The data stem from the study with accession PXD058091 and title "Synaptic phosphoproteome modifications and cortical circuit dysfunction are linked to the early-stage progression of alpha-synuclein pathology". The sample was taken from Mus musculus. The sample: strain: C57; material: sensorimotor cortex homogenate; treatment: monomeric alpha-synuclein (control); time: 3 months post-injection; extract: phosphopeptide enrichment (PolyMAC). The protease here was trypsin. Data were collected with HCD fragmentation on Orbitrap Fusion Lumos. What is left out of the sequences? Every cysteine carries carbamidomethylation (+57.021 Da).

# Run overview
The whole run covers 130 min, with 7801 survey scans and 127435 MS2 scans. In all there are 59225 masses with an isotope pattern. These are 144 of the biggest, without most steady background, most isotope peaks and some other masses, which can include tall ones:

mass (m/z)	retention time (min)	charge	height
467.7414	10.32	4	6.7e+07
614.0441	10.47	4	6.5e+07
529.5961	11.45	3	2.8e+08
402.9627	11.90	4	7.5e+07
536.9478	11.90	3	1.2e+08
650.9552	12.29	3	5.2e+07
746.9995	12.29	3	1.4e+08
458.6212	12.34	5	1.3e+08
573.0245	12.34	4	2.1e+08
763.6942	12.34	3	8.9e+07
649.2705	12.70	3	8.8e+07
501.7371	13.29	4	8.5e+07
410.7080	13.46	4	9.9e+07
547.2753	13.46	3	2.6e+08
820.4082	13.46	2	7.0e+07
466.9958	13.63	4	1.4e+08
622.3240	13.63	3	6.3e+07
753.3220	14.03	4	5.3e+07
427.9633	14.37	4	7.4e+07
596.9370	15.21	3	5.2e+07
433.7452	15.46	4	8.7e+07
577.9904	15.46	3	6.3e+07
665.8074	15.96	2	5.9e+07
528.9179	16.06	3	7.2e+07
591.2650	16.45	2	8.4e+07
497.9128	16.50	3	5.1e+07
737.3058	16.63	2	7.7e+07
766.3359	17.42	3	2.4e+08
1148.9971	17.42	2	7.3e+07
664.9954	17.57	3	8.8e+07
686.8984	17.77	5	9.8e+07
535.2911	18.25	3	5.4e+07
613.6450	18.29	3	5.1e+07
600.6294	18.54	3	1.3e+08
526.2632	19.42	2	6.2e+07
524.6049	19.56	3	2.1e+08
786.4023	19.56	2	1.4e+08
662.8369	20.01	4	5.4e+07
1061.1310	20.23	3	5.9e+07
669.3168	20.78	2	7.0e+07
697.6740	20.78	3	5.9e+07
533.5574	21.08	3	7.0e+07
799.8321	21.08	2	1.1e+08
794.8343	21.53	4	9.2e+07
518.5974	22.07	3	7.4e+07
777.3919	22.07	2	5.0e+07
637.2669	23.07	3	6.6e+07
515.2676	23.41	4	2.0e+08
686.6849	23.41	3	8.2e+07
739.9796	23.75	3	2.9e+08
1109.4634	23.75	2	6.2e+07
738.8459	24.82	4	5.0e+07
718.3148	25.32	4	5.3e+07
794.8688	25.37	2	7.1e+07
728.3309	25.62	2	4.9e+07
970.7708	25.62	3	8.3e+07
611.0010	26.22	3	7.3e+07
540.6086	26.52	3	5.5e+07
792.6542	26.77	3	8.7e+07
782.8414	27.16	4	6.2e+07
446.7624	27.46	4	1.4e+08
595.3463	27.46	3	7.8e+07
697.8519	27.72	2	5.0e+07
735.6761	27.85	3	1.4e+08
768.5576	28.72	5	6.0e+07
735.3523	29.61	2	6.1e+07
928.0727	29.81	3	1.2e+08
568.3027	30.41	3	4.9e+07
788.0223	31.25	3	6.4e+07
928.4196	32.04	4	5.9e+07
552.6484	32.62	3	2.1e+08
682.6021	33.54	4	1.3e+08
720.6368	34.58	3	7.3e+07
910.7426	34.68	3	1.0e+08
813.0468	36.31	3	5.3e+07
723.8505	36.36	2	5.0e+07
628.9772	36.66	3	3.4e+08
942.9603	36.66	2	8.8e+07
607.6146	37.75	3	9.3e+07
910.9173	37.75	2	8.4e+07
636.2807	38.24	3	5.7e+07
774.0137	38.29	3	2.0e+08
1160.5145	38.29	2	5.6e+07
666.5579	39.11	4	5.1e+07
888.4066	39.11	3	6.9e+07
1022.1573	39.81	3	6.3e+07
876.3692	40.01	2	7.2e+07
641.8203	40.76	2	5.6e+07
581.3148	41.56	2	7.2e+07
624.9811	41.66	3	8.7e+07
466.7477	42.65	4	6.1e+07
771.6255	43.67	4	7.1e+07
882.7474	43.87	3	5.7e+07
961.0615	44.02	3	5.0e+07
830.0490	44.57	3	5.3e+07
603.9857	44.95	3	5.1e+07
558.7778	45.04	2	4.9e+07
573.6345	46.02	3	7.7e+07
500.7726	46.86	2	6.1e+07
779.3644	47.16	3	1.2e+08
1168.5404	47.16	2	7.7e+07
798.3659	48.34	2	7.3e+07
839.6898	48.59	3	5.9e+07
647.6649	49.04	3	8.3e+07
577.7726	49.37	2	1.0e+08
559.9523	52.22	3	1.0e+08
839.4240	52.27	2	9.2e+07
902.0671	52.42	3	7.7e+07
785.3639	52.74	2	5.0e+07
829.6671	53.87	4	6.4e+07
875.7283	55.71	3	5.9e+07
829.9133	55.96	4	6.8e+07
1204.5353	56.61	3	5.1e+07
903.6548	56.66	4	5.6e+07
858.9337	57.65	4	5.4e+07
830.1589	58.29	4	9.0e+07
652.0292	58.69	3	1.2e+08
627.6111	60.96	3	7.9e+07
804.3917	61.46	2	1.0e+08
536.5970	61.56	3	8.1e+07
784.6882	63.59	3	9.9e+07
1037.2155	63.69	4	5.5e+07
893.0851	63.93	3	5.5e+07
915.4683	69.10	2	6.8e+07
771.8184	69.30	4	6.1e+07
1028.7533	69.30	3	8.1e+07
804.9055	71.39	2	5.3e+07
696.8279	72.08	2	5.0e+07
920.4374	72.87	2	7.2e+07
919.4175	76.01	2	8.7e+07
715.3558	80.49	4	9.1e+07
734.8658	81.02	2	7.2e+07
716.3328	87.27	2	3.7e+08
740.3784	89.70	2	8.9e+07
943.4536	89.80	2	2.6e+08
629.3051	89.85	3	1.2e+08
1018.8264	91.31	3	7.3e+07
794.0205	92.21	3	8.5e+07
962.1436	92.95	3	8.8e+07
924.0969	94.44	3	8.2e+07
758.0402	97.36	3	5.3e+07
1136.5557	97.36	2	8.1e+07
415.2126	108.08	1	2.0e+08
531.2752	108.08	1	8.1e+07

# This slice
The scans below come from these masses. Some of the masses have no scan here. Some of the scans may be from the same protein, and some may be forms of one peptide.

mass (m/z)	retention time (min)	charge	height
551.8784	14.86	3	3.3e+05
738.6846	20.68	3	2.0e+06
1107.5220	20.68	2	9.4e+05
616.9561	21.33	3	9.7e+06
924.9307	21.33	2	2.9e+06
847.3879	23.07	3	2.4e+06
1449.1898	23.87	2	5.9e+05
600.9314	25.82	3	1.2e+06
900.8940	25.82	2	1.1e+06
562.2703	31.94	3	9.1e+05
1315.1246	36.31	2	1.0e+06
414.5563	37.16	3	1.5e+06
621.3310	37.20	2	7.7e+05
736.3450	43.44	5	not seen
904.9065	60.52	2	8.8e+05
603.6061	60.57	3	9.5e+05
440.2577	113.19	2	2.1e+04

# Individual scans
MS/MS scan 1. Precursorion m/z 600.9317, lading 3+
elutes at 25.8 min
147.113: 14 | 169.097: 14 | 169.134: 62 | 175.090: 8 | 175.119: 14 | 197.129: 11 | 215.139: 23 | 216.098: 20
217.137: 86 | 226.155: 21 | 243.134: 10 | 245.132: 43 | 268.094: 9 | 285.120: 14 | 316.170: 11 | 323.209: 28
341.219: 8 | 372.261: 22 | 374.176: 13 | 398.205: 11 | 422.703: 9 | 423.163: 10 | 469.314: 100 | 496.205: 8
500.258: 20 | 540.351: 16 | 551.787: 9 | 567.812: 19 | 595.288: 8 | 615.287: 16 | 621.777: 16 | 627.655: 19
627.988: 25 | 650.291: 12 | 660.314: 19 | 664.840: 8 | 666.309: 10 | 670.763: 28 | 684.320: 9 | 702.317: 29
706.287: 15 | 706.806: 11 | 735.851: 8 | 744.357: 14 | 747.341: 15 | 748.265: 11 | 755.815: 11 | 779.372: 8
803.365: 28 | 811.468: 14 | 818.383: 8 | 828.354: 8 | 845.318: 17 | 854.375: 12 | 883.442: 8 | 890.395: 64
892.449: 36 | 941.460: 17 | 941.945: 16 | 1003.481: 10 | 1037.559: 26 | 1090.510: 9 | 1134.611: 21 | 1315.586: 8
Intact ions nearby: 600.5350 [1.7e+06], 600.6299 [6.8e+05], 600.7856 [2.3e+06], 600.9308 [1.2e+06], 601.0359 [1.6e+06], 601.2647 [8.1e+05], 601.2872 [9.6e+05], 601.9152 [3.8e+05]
Assigned peaks: y1+ +R = 175.119 | y4+ +TSH = 500.258 | y5+ +D = 615.287 | y6+ +S = 702.317 | y7+ +T = 803.365 | y8+ +S = 890.395 | y9+ +L = 1003.481 | y10+ +S = 1090.510 | b2+ +SQ = 216.098 | y14-H3PO4++ = 744.357 | b3-H3PO4+ = 285.120 | b4-H3PO4+ = 398.205
Best candidate: SQS[Phospho]LTNSLSTSDTSHR
Estimated probability: 90%
Other contenders: SQSLT[Phospho]NSLSTSDTSHR, 5%
Too few site-determining ions to place the modification firmly.

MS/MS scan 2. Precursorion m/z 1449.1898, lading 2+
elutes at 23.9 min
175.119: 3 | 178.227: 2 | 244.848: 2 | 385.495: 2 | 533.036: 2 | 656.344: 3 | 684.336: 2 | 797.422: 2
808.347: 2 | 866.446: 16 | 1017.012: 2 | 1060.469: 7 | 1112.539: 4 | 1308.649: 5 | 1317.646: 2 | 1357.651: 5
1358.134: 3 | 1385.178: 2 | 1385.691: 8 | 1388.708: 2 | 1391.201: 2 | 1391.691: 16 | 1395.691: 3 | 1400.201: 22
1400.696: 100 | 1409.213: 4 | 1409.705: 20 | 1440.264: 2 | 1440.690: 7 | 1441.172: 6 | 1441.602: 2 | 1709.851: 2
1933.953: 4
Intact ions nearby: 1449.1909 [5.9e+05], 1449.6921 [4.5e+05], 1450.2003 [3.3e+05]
Assigned peaks: y1+ +R = 175.119 | y5+ = 656.344 | y10+ = 1112.539 | y13+ +PVS = 1395.691 | y18+ = 1933.953 | b6+ = 684.336 | b7+ +L = 797.422 | b8-H3PO4+ = 866.446 | prec-H3PO4++ = 1400.201
Best candidate: SPSQQRLS[Phospho]PQGQQPVSPQSGSPQQQR
Estimated probability: 90%

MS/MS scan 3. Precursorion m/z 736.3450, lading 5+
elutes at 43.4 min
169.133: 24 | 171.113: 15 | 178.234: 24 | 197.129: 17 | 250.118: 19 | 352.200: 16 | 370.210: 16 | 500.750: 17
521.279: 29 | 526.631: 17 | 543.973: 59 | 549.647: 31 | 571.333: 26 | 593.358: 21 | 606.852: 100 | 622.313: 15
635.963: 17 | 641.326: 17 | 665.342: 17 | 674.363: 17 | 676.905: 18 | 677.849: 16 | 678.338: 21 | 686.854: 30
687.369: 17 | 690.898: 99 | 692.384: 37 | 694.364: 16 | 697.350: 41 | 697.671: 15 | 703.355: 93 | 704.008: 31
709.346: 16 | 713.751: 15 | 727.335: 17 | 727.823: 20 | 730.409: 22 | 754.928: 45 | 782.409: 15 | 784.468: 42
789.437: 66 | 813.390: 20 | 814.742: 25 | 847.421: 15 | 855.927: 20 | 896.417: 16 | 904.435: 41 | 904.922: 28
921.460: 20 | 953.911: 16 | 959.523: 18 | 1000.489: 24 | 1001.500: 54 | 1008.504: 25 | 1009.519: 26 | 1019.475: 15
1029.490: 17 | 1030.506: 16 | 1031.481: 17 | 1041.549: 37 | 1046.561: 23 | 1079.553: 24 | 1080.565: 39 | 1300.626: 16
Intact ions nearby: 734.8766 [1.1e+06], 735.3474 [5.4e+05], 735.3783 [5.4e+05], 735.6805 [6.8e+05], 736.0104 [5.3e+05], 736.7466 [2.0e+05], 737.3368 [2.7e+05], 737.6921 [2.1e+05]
Assigned peaks: y6++ = 352.200 | y10+ = 1041.549 | y10++ = 521.279 | b4+ = 370.210 | b11++ = 571.333 | b12++ +A = 606.852 | b14++ +PA = 690.898 | b15++ +Q = 754.928 | b16-H3PO4++ = 789.437
Best candidate: AQGIRPRPPPAAPAQS[Phospho]PPQS[Phospho]PAHS[Phospho]PPGSPVHTHI
Estimated probability: 85%

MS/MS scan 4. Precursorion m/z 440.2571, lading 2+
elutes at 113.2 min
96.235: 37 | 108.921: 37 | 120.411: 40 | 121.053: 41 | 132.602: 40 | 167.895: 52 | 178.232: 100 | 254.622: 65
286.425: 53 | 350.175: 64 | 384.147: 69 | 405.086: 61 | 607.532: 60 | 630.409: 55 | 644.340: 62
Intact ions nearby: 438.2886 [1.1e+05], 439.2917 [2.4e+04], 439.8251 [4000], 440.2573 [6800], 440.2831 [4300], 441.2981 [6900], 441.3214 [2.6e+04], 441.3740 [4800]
Assigned peaks: b3+ +SVY = 350.175
Best candidate: SVYVQKR
Estimated probability: 60%

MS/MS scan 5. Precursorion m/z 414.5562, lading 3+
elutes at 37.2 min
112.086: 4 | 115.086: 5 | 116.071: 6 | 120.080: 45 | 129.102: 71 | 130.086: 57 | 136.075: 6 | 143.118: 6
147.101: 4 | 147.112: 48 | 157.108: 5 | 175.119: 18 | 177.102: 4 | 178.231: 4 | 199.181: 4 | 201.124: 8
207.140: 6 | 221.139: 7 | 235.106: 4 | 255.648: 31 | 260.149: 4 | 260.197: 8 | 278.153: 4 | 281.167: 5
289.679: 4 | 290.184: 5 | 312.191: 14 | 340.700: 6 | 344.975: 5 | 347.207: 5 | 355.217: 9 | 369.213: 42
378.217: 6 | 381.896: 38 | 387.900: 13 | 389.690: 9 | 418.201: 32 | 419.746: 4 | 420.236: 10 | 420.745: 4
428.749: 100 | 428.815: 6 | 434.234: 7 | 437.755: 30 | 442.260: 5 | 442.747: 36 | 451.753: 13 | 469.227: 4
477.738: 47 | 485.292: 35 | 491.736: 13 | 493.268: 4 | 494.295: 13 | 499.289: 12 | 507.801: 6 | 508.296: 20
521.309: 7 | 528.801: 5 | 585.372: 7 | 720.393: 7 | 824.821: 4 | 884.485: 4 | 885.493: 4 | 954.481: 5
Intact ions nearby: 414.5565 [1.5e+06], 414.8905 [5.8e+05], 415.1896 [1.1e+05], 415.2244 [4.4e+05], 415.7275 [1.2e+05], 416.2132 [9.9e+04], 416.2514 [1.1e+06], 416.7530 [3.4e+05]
Assigned peaks: y1+ +K = 147.112 | y2+ +L = 260.197 | y5+ +GGF = 521.309 | b2++ +RR = 157.108 | b3++ +Q = 221.139 | b6++ +S[Phospho]LG = 389.690 | b7++ +G = 418.201 | b8++ +F = 491.736 | y1-H2O+ = 129.102 | y1-NH3+ = 130.086 | y9-H3PO4++ = 494.295 | b4-H3PO4++ = 255.648 | b5-H3PO4++ = 312.191 | b6-H3PO4++ = 340.700 | b7-H3PO4++ = 369.213 | b8-H3PO4+ = 884.485 | b8-H3PO4++ = 442.747 | b9-H3PO4++ = 499.289 | prec-H3PO4+++ = 381.896 | imm. R-NH3 = 112.086 | imm. F = 120.080 | b8-H3PO4+ 13C = 885.493
Best candidate: RRQS[Phospho]LGGFLK
Estimated probability: 99%

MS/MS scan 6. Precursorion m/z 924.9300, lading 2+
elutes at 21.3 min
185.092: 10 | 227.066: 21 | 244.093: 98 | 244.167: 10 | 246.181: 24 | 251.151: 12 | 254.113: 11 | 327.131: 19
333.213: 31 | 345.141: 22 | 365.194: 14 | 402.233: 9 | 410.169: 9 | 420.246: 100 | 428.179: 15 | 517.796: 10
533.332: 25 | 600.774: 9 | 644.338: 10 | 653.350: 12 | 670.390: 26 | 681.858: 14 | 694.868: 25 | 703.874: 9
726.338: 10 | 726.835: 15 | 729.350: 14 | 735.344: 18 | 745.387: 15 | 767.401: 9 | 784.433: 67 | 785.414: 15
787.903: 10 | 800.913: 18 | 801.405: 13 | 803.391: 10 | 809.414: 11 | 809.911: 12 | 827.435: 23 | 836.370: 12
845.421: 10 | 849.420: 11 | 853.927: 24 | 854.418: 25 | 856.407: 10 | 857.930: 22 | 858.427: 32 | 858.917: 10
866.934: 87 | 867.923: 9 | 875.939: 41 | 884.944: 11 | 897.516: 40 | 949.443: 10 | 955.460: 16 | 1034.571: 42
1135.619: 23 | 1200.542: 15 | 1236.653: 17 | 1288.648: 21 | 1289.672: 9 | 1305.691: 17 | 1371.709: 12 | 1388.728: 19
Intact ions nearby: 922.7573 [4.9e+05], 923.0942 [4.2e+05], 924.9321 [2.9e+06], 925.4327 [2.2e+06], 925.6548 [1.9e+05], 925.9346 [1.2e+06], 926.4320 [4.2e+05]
Assigned peaks: y2+ +VK = 246.181 | y3+ +S = 333.213 | y4+ +S = 420.246 | y5+ +I = 533.332 | y6+ +H = 670.390 | y7+ +N = 784.433 | y8+ +I = 897.516 | y9+ +H = 1034.571 | y9++ = 517.796 | y10+ +T = 1135.619 | y14++ = 803.391 | b2+ +DQ = 244.093 | b3+ +T = 345.141 | y4-H2O+ = 402.233 | y7-NH3+ = 767.401 | y12-H3PO4+ = 1305.691 | y13-H3PO4++ = 703.874 | b2-NH3+ = 227.066 | b3-H2O+ = 327.131 | b4-H2O+ = 428.179 | prec-H3PO4++ = 875.939 | int HI = 251.151 | int HIN = 365.194
Best candidate: DQTTS[Phospho]TTHINHISSVK
Estimated probability: 90%

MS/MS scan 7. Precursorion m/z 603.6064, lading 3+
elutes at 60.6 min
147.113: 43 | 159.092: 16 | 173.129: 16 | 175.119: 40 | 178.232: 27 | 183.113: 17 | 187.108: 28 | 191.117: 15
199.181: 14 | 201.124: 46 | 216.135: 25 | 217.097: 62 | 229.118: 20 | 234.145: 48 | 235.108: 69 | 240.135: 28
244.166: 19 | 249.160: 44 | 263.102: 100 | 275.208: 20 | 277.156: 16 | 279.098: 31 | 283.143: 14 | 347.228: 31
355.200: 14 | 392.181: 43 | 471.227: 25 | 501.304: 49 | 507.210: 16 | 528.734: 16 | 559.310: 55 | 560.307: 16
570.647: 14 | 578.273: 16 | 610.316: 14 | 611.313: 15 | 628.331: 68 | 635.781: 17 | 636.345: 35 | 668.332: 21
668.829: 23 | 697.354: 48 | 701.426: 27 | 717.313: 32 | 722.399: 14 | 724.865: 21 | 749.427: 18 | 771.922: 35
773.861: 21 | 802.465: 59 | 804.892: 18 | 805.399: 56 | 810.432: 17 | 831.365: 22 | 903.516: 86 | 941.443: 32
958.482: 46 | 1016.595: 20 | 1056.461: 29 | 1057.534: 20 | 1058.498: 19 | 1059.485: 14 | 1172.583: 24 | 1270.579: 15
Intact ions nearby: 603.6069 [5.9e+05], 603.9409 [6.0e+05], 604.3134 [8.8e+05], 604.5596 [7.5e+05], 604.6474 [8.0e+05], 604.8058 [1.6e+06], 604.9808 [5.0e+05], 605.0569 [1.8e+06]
Assigned peaks: y1+ +K = 147.113 | y2+ +S = 234.145 | y3+ +L = 347.228 | y5+ +PD = 559.310 | y8+ +SKS[Phospho] = 941.443 | y8++ = 471.227 | y9+ +D = 1056.461 | y9++ = 528.734 | y10++ +V = 578.273 | y11++ +D = 635.781 | y12++ +Y = 717.313 | y13++ +L = 773.861 | y14++ +D = 831.365 | b2+ +FD = 263.102 | y2-H2O+ = 216.135 | y6-H3PO4+ = 628.331 | y9-H3PO4+ = 958.482 | y11-H3PO4+ = 1172.583 | y12-H3PO4++ = 668.332 | y13-H3PO4++ = 724.865 | a2+ = 235.108 | int LS-CO = 173.129 | int LS-H2O = 183.113 | int LS = 201.124 | int DL = 229.118 | int LY-CO = 249.160 | int LY = 277.156 | int YD = 279.098 | int DLY = 392.181 | int DLYD = 507.210 | y12-H3PO4++ 13C = 668.829
Best candidate: FDLYDVDSKS[Phospho]PDLSK
Estimated probability: 95%

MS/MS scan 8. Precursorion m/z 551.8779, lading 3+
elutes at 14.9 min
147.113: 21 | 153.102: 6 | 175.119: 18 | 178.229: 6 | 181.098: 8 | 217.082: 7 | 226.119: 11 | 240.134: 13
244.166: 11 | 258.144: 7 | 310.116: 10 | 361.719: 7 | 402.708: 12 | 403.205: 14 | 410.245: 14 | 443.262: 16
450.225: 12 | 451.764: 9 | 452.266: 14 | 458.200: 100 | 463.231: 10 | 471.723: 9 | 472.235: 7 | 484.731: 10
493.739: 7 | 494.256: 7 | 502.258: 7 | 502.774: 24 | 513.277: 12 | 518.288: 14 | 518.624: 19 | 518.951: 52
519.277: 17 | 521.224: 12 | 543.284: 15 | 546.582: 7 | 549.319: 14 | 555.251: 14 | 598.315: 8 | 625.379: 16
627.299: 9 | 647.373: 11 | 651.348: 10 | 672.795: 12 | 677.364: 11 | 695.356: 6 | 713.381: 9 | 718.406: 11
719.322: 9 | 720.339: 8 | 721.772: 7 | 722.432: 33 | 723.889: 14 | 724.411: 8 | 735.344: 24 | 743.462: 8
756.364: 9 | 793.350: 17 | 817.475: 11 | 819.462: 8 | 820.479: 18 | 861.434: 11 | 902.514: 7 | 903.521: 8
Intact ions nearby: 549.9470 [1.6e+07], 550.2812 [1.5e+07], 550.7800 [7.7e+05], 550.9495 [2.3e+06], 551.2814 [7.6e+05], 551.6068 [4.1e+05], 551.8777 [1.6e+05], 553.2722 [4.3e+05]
Assigned peaks: no ion series assigned
Best candidate: unidentified

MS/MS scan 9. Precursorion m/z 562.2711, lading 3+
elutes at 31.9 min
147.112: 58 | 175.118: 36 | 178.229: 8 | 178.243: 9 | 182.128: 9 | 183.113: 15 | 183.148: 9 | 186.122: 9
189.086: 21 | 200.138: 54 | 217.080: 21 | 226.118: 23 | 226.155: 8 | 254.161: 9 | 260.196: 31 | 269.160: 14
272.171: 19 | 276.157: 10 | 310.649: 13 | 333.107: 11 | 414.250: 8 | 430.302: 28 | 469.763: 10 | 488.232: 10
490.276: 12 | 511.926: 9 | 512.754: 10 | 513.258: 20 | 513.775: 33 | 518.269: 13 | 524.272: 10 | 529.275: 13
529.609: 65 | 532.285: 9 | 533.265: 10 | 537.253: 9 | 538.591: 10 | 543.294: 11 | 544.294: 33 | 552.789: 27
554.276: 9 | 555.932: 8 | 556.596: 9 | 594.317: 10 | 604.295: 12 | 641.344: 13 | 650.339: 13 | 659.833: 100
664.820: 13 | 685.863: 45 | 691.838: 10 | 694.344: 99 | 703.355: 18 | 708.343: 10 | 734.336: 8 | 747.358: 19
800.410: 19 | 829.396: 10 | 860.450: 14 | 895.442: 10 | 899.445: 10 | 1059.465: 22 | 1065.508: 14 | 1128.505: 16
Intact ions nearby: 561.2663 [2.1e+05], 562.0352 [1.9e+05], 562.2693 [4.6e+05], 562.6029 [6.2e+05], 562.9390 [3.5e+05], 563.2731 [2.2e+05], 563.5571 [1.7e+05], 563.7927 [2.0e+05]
Assigned peaks: y1+ +K = 147.112 | y2+ +I = 260.196 | y9+ = 1065.508 | y11++ +PR = 659.833 | y13+++ +KS[Phospho] = 538.591 | b2+ +AK = 200.138 | b5++ +S[Phospho]PR = 310.649 | y12-H3PO4++ = 694.344 | b2-H2O+ = 182.128 | b2-NH3+ = 183.113 | b3-H3PO4+ = 269.160 | prec-H3PO4+++ = 529.609 | prec-NH3+++ = 556.596
Best candidate: AKS[Phospho]PRPDSFETEIK
Estimated probability: 90%

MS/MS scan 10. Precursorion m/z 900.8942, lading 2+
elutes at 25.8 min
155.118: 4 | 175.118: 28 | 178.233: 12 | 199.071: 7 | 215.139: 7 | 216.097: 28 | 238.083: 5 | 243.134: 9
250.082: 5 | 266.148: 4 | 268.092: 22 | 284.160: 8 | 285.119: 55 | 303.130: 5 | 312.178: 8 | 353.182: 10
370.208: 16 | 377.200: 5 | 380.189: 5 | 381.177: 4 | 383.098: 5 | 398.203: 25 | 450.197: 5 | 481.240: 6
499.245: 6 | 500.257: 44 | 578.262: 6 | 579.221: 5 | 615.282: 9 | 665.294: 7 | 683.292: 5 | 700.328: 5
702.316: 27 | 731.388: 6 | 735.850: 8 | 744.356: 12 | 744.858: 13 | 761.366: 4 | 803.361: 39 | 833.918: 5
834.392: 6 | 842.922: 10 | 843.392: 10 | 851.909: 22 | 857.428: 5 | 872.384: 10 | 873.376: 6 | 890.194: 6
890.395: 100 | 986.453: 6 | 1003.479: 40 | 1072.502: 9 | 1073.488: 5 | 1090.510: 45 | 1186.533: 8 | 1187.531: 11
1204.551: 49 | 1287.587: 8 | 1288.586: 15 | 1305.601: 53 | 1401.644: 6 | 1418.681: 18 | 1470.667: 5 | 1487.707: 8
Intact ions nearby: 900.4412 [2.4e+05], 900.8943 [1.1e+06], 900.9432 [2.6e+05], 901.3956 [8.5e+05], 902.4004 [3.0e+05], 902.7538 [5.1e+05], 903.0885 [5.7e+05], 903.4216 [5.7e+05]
Same neutral mass as scan 1, in a different charge state and at about the same time. Recurring here: scan 1's y1+, y4+, y5+, y6+, y7+, y8+, y9+ and y10+.
Assigned peaks: y1+ +R = 175.118 | y2+ +H = 312.178 | y4+ +TS = 500.257 | y5+ +D = 615.282 | y6+ +S = 702.316 | y7+ +T = 803.361 | y8+ +S = 890.395 | y9+ +L = 1003.479 | y10+ +S = 1090.510 | y11+ +N = 1204.551 | y12+ +T = 1305.601 | y13+ +L = 1418.681 | b2+ +SQ = 216.097 | b3+ +S[Phospho] = 383.098 | y8-H2O+ = 872.384 | y8-NH3+ = 873.376 | y9-NH3+ = 986.453 | y10-H2O+ = 1072.502 | y10-NH3+ = 1073.488 | y11-H2O+ = 1186.533 | y11-NH3+ = 1187.531 | y12-H2O+ = 1287.587 | y14-H3PO4+ = 1487.707 | y14-H3PO4++ = 744.356 | b2-NH3+ = 199.071 | b3-H3PO4+ = 285.119 | b4-H3PO4+ = 398.203 | b5-H3PO4+ = 499.245 | b5-H2O+ = 579.221 | b7-H3PO4+ = 700.328 | prec-H3PO4++ = 851.909 | int LT = 215.139 | int TNS = 303.130 | y14-H3PO4++ 13C = 744.858
Best candidate: SQS[Phospho]LTNSLSTSDTSHR
Estimated probability: 99%

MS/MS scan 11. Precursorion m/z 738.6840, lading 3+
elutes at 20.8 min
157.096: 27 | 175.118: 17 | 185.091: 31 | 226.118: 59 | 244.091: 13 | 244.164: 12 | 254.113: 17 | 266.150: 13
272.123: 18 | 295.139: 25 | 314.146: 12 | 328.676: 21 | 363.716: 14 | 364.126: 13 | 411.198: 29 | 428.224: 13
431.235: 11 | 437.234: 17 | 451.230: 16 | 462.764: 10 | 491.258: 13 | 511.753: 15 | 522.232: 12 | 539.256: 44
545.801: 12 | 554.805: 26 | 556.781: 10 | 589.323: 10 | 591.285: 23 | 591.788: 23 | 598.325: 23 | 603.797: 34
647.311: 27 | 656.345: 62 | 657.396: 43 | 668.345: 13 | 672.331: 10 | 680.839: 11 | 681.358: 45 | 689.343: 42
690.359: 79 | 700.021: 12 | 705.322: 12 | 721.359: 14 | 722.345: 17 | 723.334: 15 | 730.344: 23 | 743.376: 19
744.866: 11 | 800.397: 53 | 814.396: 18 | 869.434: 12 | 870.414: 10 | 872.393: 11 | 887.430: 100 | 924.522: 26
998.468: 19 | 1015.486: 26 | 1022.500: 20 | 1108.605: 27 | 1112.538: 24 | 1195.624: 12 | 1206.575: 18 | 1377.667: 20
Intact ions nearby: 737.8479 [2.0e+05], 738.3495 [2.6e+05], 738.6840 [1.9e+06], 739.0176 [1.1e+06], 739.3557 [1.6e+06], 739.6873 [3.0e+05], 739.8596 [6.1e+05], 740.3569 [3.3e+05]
Relative to scan 2, this peptide measures about 683.33 Da lighter. Recurring here: scan 2's y1+, y5+ and y10+.
Assigned peaks: y1+ +R = 175.118 | y3+ +QQ = 431.235 | y5+ +PQ = 656.345 | y5++ = 328.676 | y6+ +S = 743.376 | y7+ +G = 800.397 | y8+ +S = 887.430 | y9+ +Q = 1015.486 | y10+ +P = 1112.538 | y9-NH3+ = 998.468 | y11-H3PO4++ = 591.285 | y13-H3PO4++ = 689.343 | b7-H2O+ = 721.359 | b7-NH3+ = 722.345 | int QGQ = 314.146 | int PVS[Phospho] = 364.126 | int PQGQ = 411.198 | int PQGQQ = 539.256 | y11-H3PO4++ 13C = 591.788
Best candidate: LSPQGQQPVS[Phospho]PQSGSPQQQR
Estimated probability: 99%

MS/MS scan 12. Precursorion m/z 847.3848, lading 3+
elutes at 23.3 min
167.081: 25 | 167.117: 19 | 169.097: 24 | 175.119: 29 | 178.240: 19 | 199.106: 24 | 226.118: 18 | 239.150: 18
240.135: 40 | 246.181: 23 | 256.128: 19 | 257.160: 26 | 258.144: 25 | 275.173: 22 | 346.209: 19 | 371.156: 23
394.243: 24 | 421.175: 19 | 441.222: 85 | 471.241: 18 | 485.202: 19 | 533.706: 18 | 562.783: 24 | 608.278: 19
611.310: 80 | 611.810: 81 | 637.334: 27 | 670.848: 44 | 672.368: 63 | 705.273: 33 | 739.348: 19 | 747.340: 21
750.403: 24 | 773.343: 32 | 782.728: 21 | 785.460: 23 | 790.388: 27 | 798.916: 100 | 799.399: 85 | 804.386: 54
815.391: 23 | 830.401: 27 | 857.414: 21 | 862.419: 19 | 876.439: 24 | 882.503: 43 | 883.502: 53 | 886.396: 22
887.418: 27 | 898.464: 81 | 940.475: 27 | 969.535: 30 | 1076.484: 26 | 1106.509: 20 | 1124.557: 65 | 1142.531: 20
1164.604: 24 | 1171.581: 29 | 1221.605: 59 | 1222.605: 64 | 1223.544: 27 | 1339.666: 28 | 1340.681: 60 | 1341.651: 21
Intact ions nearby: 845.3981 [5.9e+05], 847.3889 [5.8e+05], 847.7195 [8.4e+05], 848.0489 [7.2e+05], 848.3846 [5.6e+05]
Assigned peaks: y2+ +QK = 275.173 | y3+ +A = 346.209 | y7+ = 672.368 | y9+ +PE = 898.464 | y11+ +PE = 1124.557 | y11++ = 562.783 | y12+ +P = 1221.605 | y12++ = 611.310 | y2-H2O+ = 257.160 | y2-NH3+ = 258.144 | y9-NH3++ = 441.222 | int PAG = 226.118 | y12++ 13C = 611.810 | y12+ 13C = 1222.605
Best candidate: KTSNSVEKT[Phospho]PS[Phospho]PPEPEPAGTAQK
Estimated probability: 25%
Other contenders: KTSNS[Phospho]VEKT[Phospho]PSPPEPEPAGTAQK, 10%; KTSNS[Phospho]VEKTPS[Phospho]PPEPEPAGTAQK, 10%; KTS[Phospho]NSVEKT[Phospho]PSPPEPEPAGTAQK, 5%
Too few site-determining ions to place the modification firmly.

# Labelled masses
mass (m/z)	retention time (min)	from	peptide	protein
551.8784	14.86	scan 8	no label	-
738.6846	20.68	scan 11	LSPQGQQPVS[Phospho]PQSGSPQQQR	Syn3
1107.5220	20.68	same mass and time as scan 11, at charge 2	LSPQGQQPVS[Phospho]PQSGSPQQQR	Syn3
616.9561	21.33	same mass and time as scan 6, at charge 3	DQTTS[Phospho]TTHINHISSVK	Fam171b
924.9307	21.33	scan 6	DQTTS[Phospho]TTHINHISSVK	Fam171b
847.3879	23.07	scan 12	KTSNSVEKT[Phospho]PS[Phospho]PPEPEPAGTAQK (only a guess)	a variant or close relative of Bcas1, if the peptide is right
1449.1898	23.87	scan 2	SPSQQRLS[Phospho]PQGQQPVSPQSGSPQQQR	Syn3
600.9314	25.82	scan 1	SQS[Phospho]LTNSLSTSDTSHR (site uncertain)	Syn3
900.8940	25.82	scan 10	SQS[Phospho]LTNSLSTSDTSHR	Syn3
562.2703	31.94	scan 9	AKS[Phospho]PRPDSFETEIK	Rab3gap2
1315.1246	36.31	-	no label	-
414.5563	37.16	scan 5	RRQS[Phospho]LGGFLK	Bcas1
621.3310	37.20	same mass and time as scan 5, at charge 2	RRQS[Phospho]LGGFLK	Bcas1
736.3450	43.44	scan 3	AQGIRPRPPPAAPAQS[Phospho]PPQS[Phospho]PAHS[Phospho]PPGSPVHTHI	Cpne5
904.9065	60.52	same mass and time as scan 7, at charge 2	FDLYDVDSKS[Phospho]PDLSK	Cpne5
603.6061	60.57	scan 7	FDLYDVDSKS[Phospho]PDLSK	Cpne5
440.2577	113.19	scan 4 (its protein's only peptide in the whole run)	SVYVQKR (uncertain)	Sfmbt2, if the peptide is right (rests on one peptide)

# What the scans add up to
- Scans 1, 2, 10 and 11: 3 peptides of Synapsin-3 (Syn3, Q8JZP2). These scans cover residues 454-479 and 538-553 of its 579 residues.
- Scans 3 and 7: 2 peptides of Copine-5 (Cpne5, Q8JZW4). These scans cover residues 94-108 and 560-593 of its 593 residues.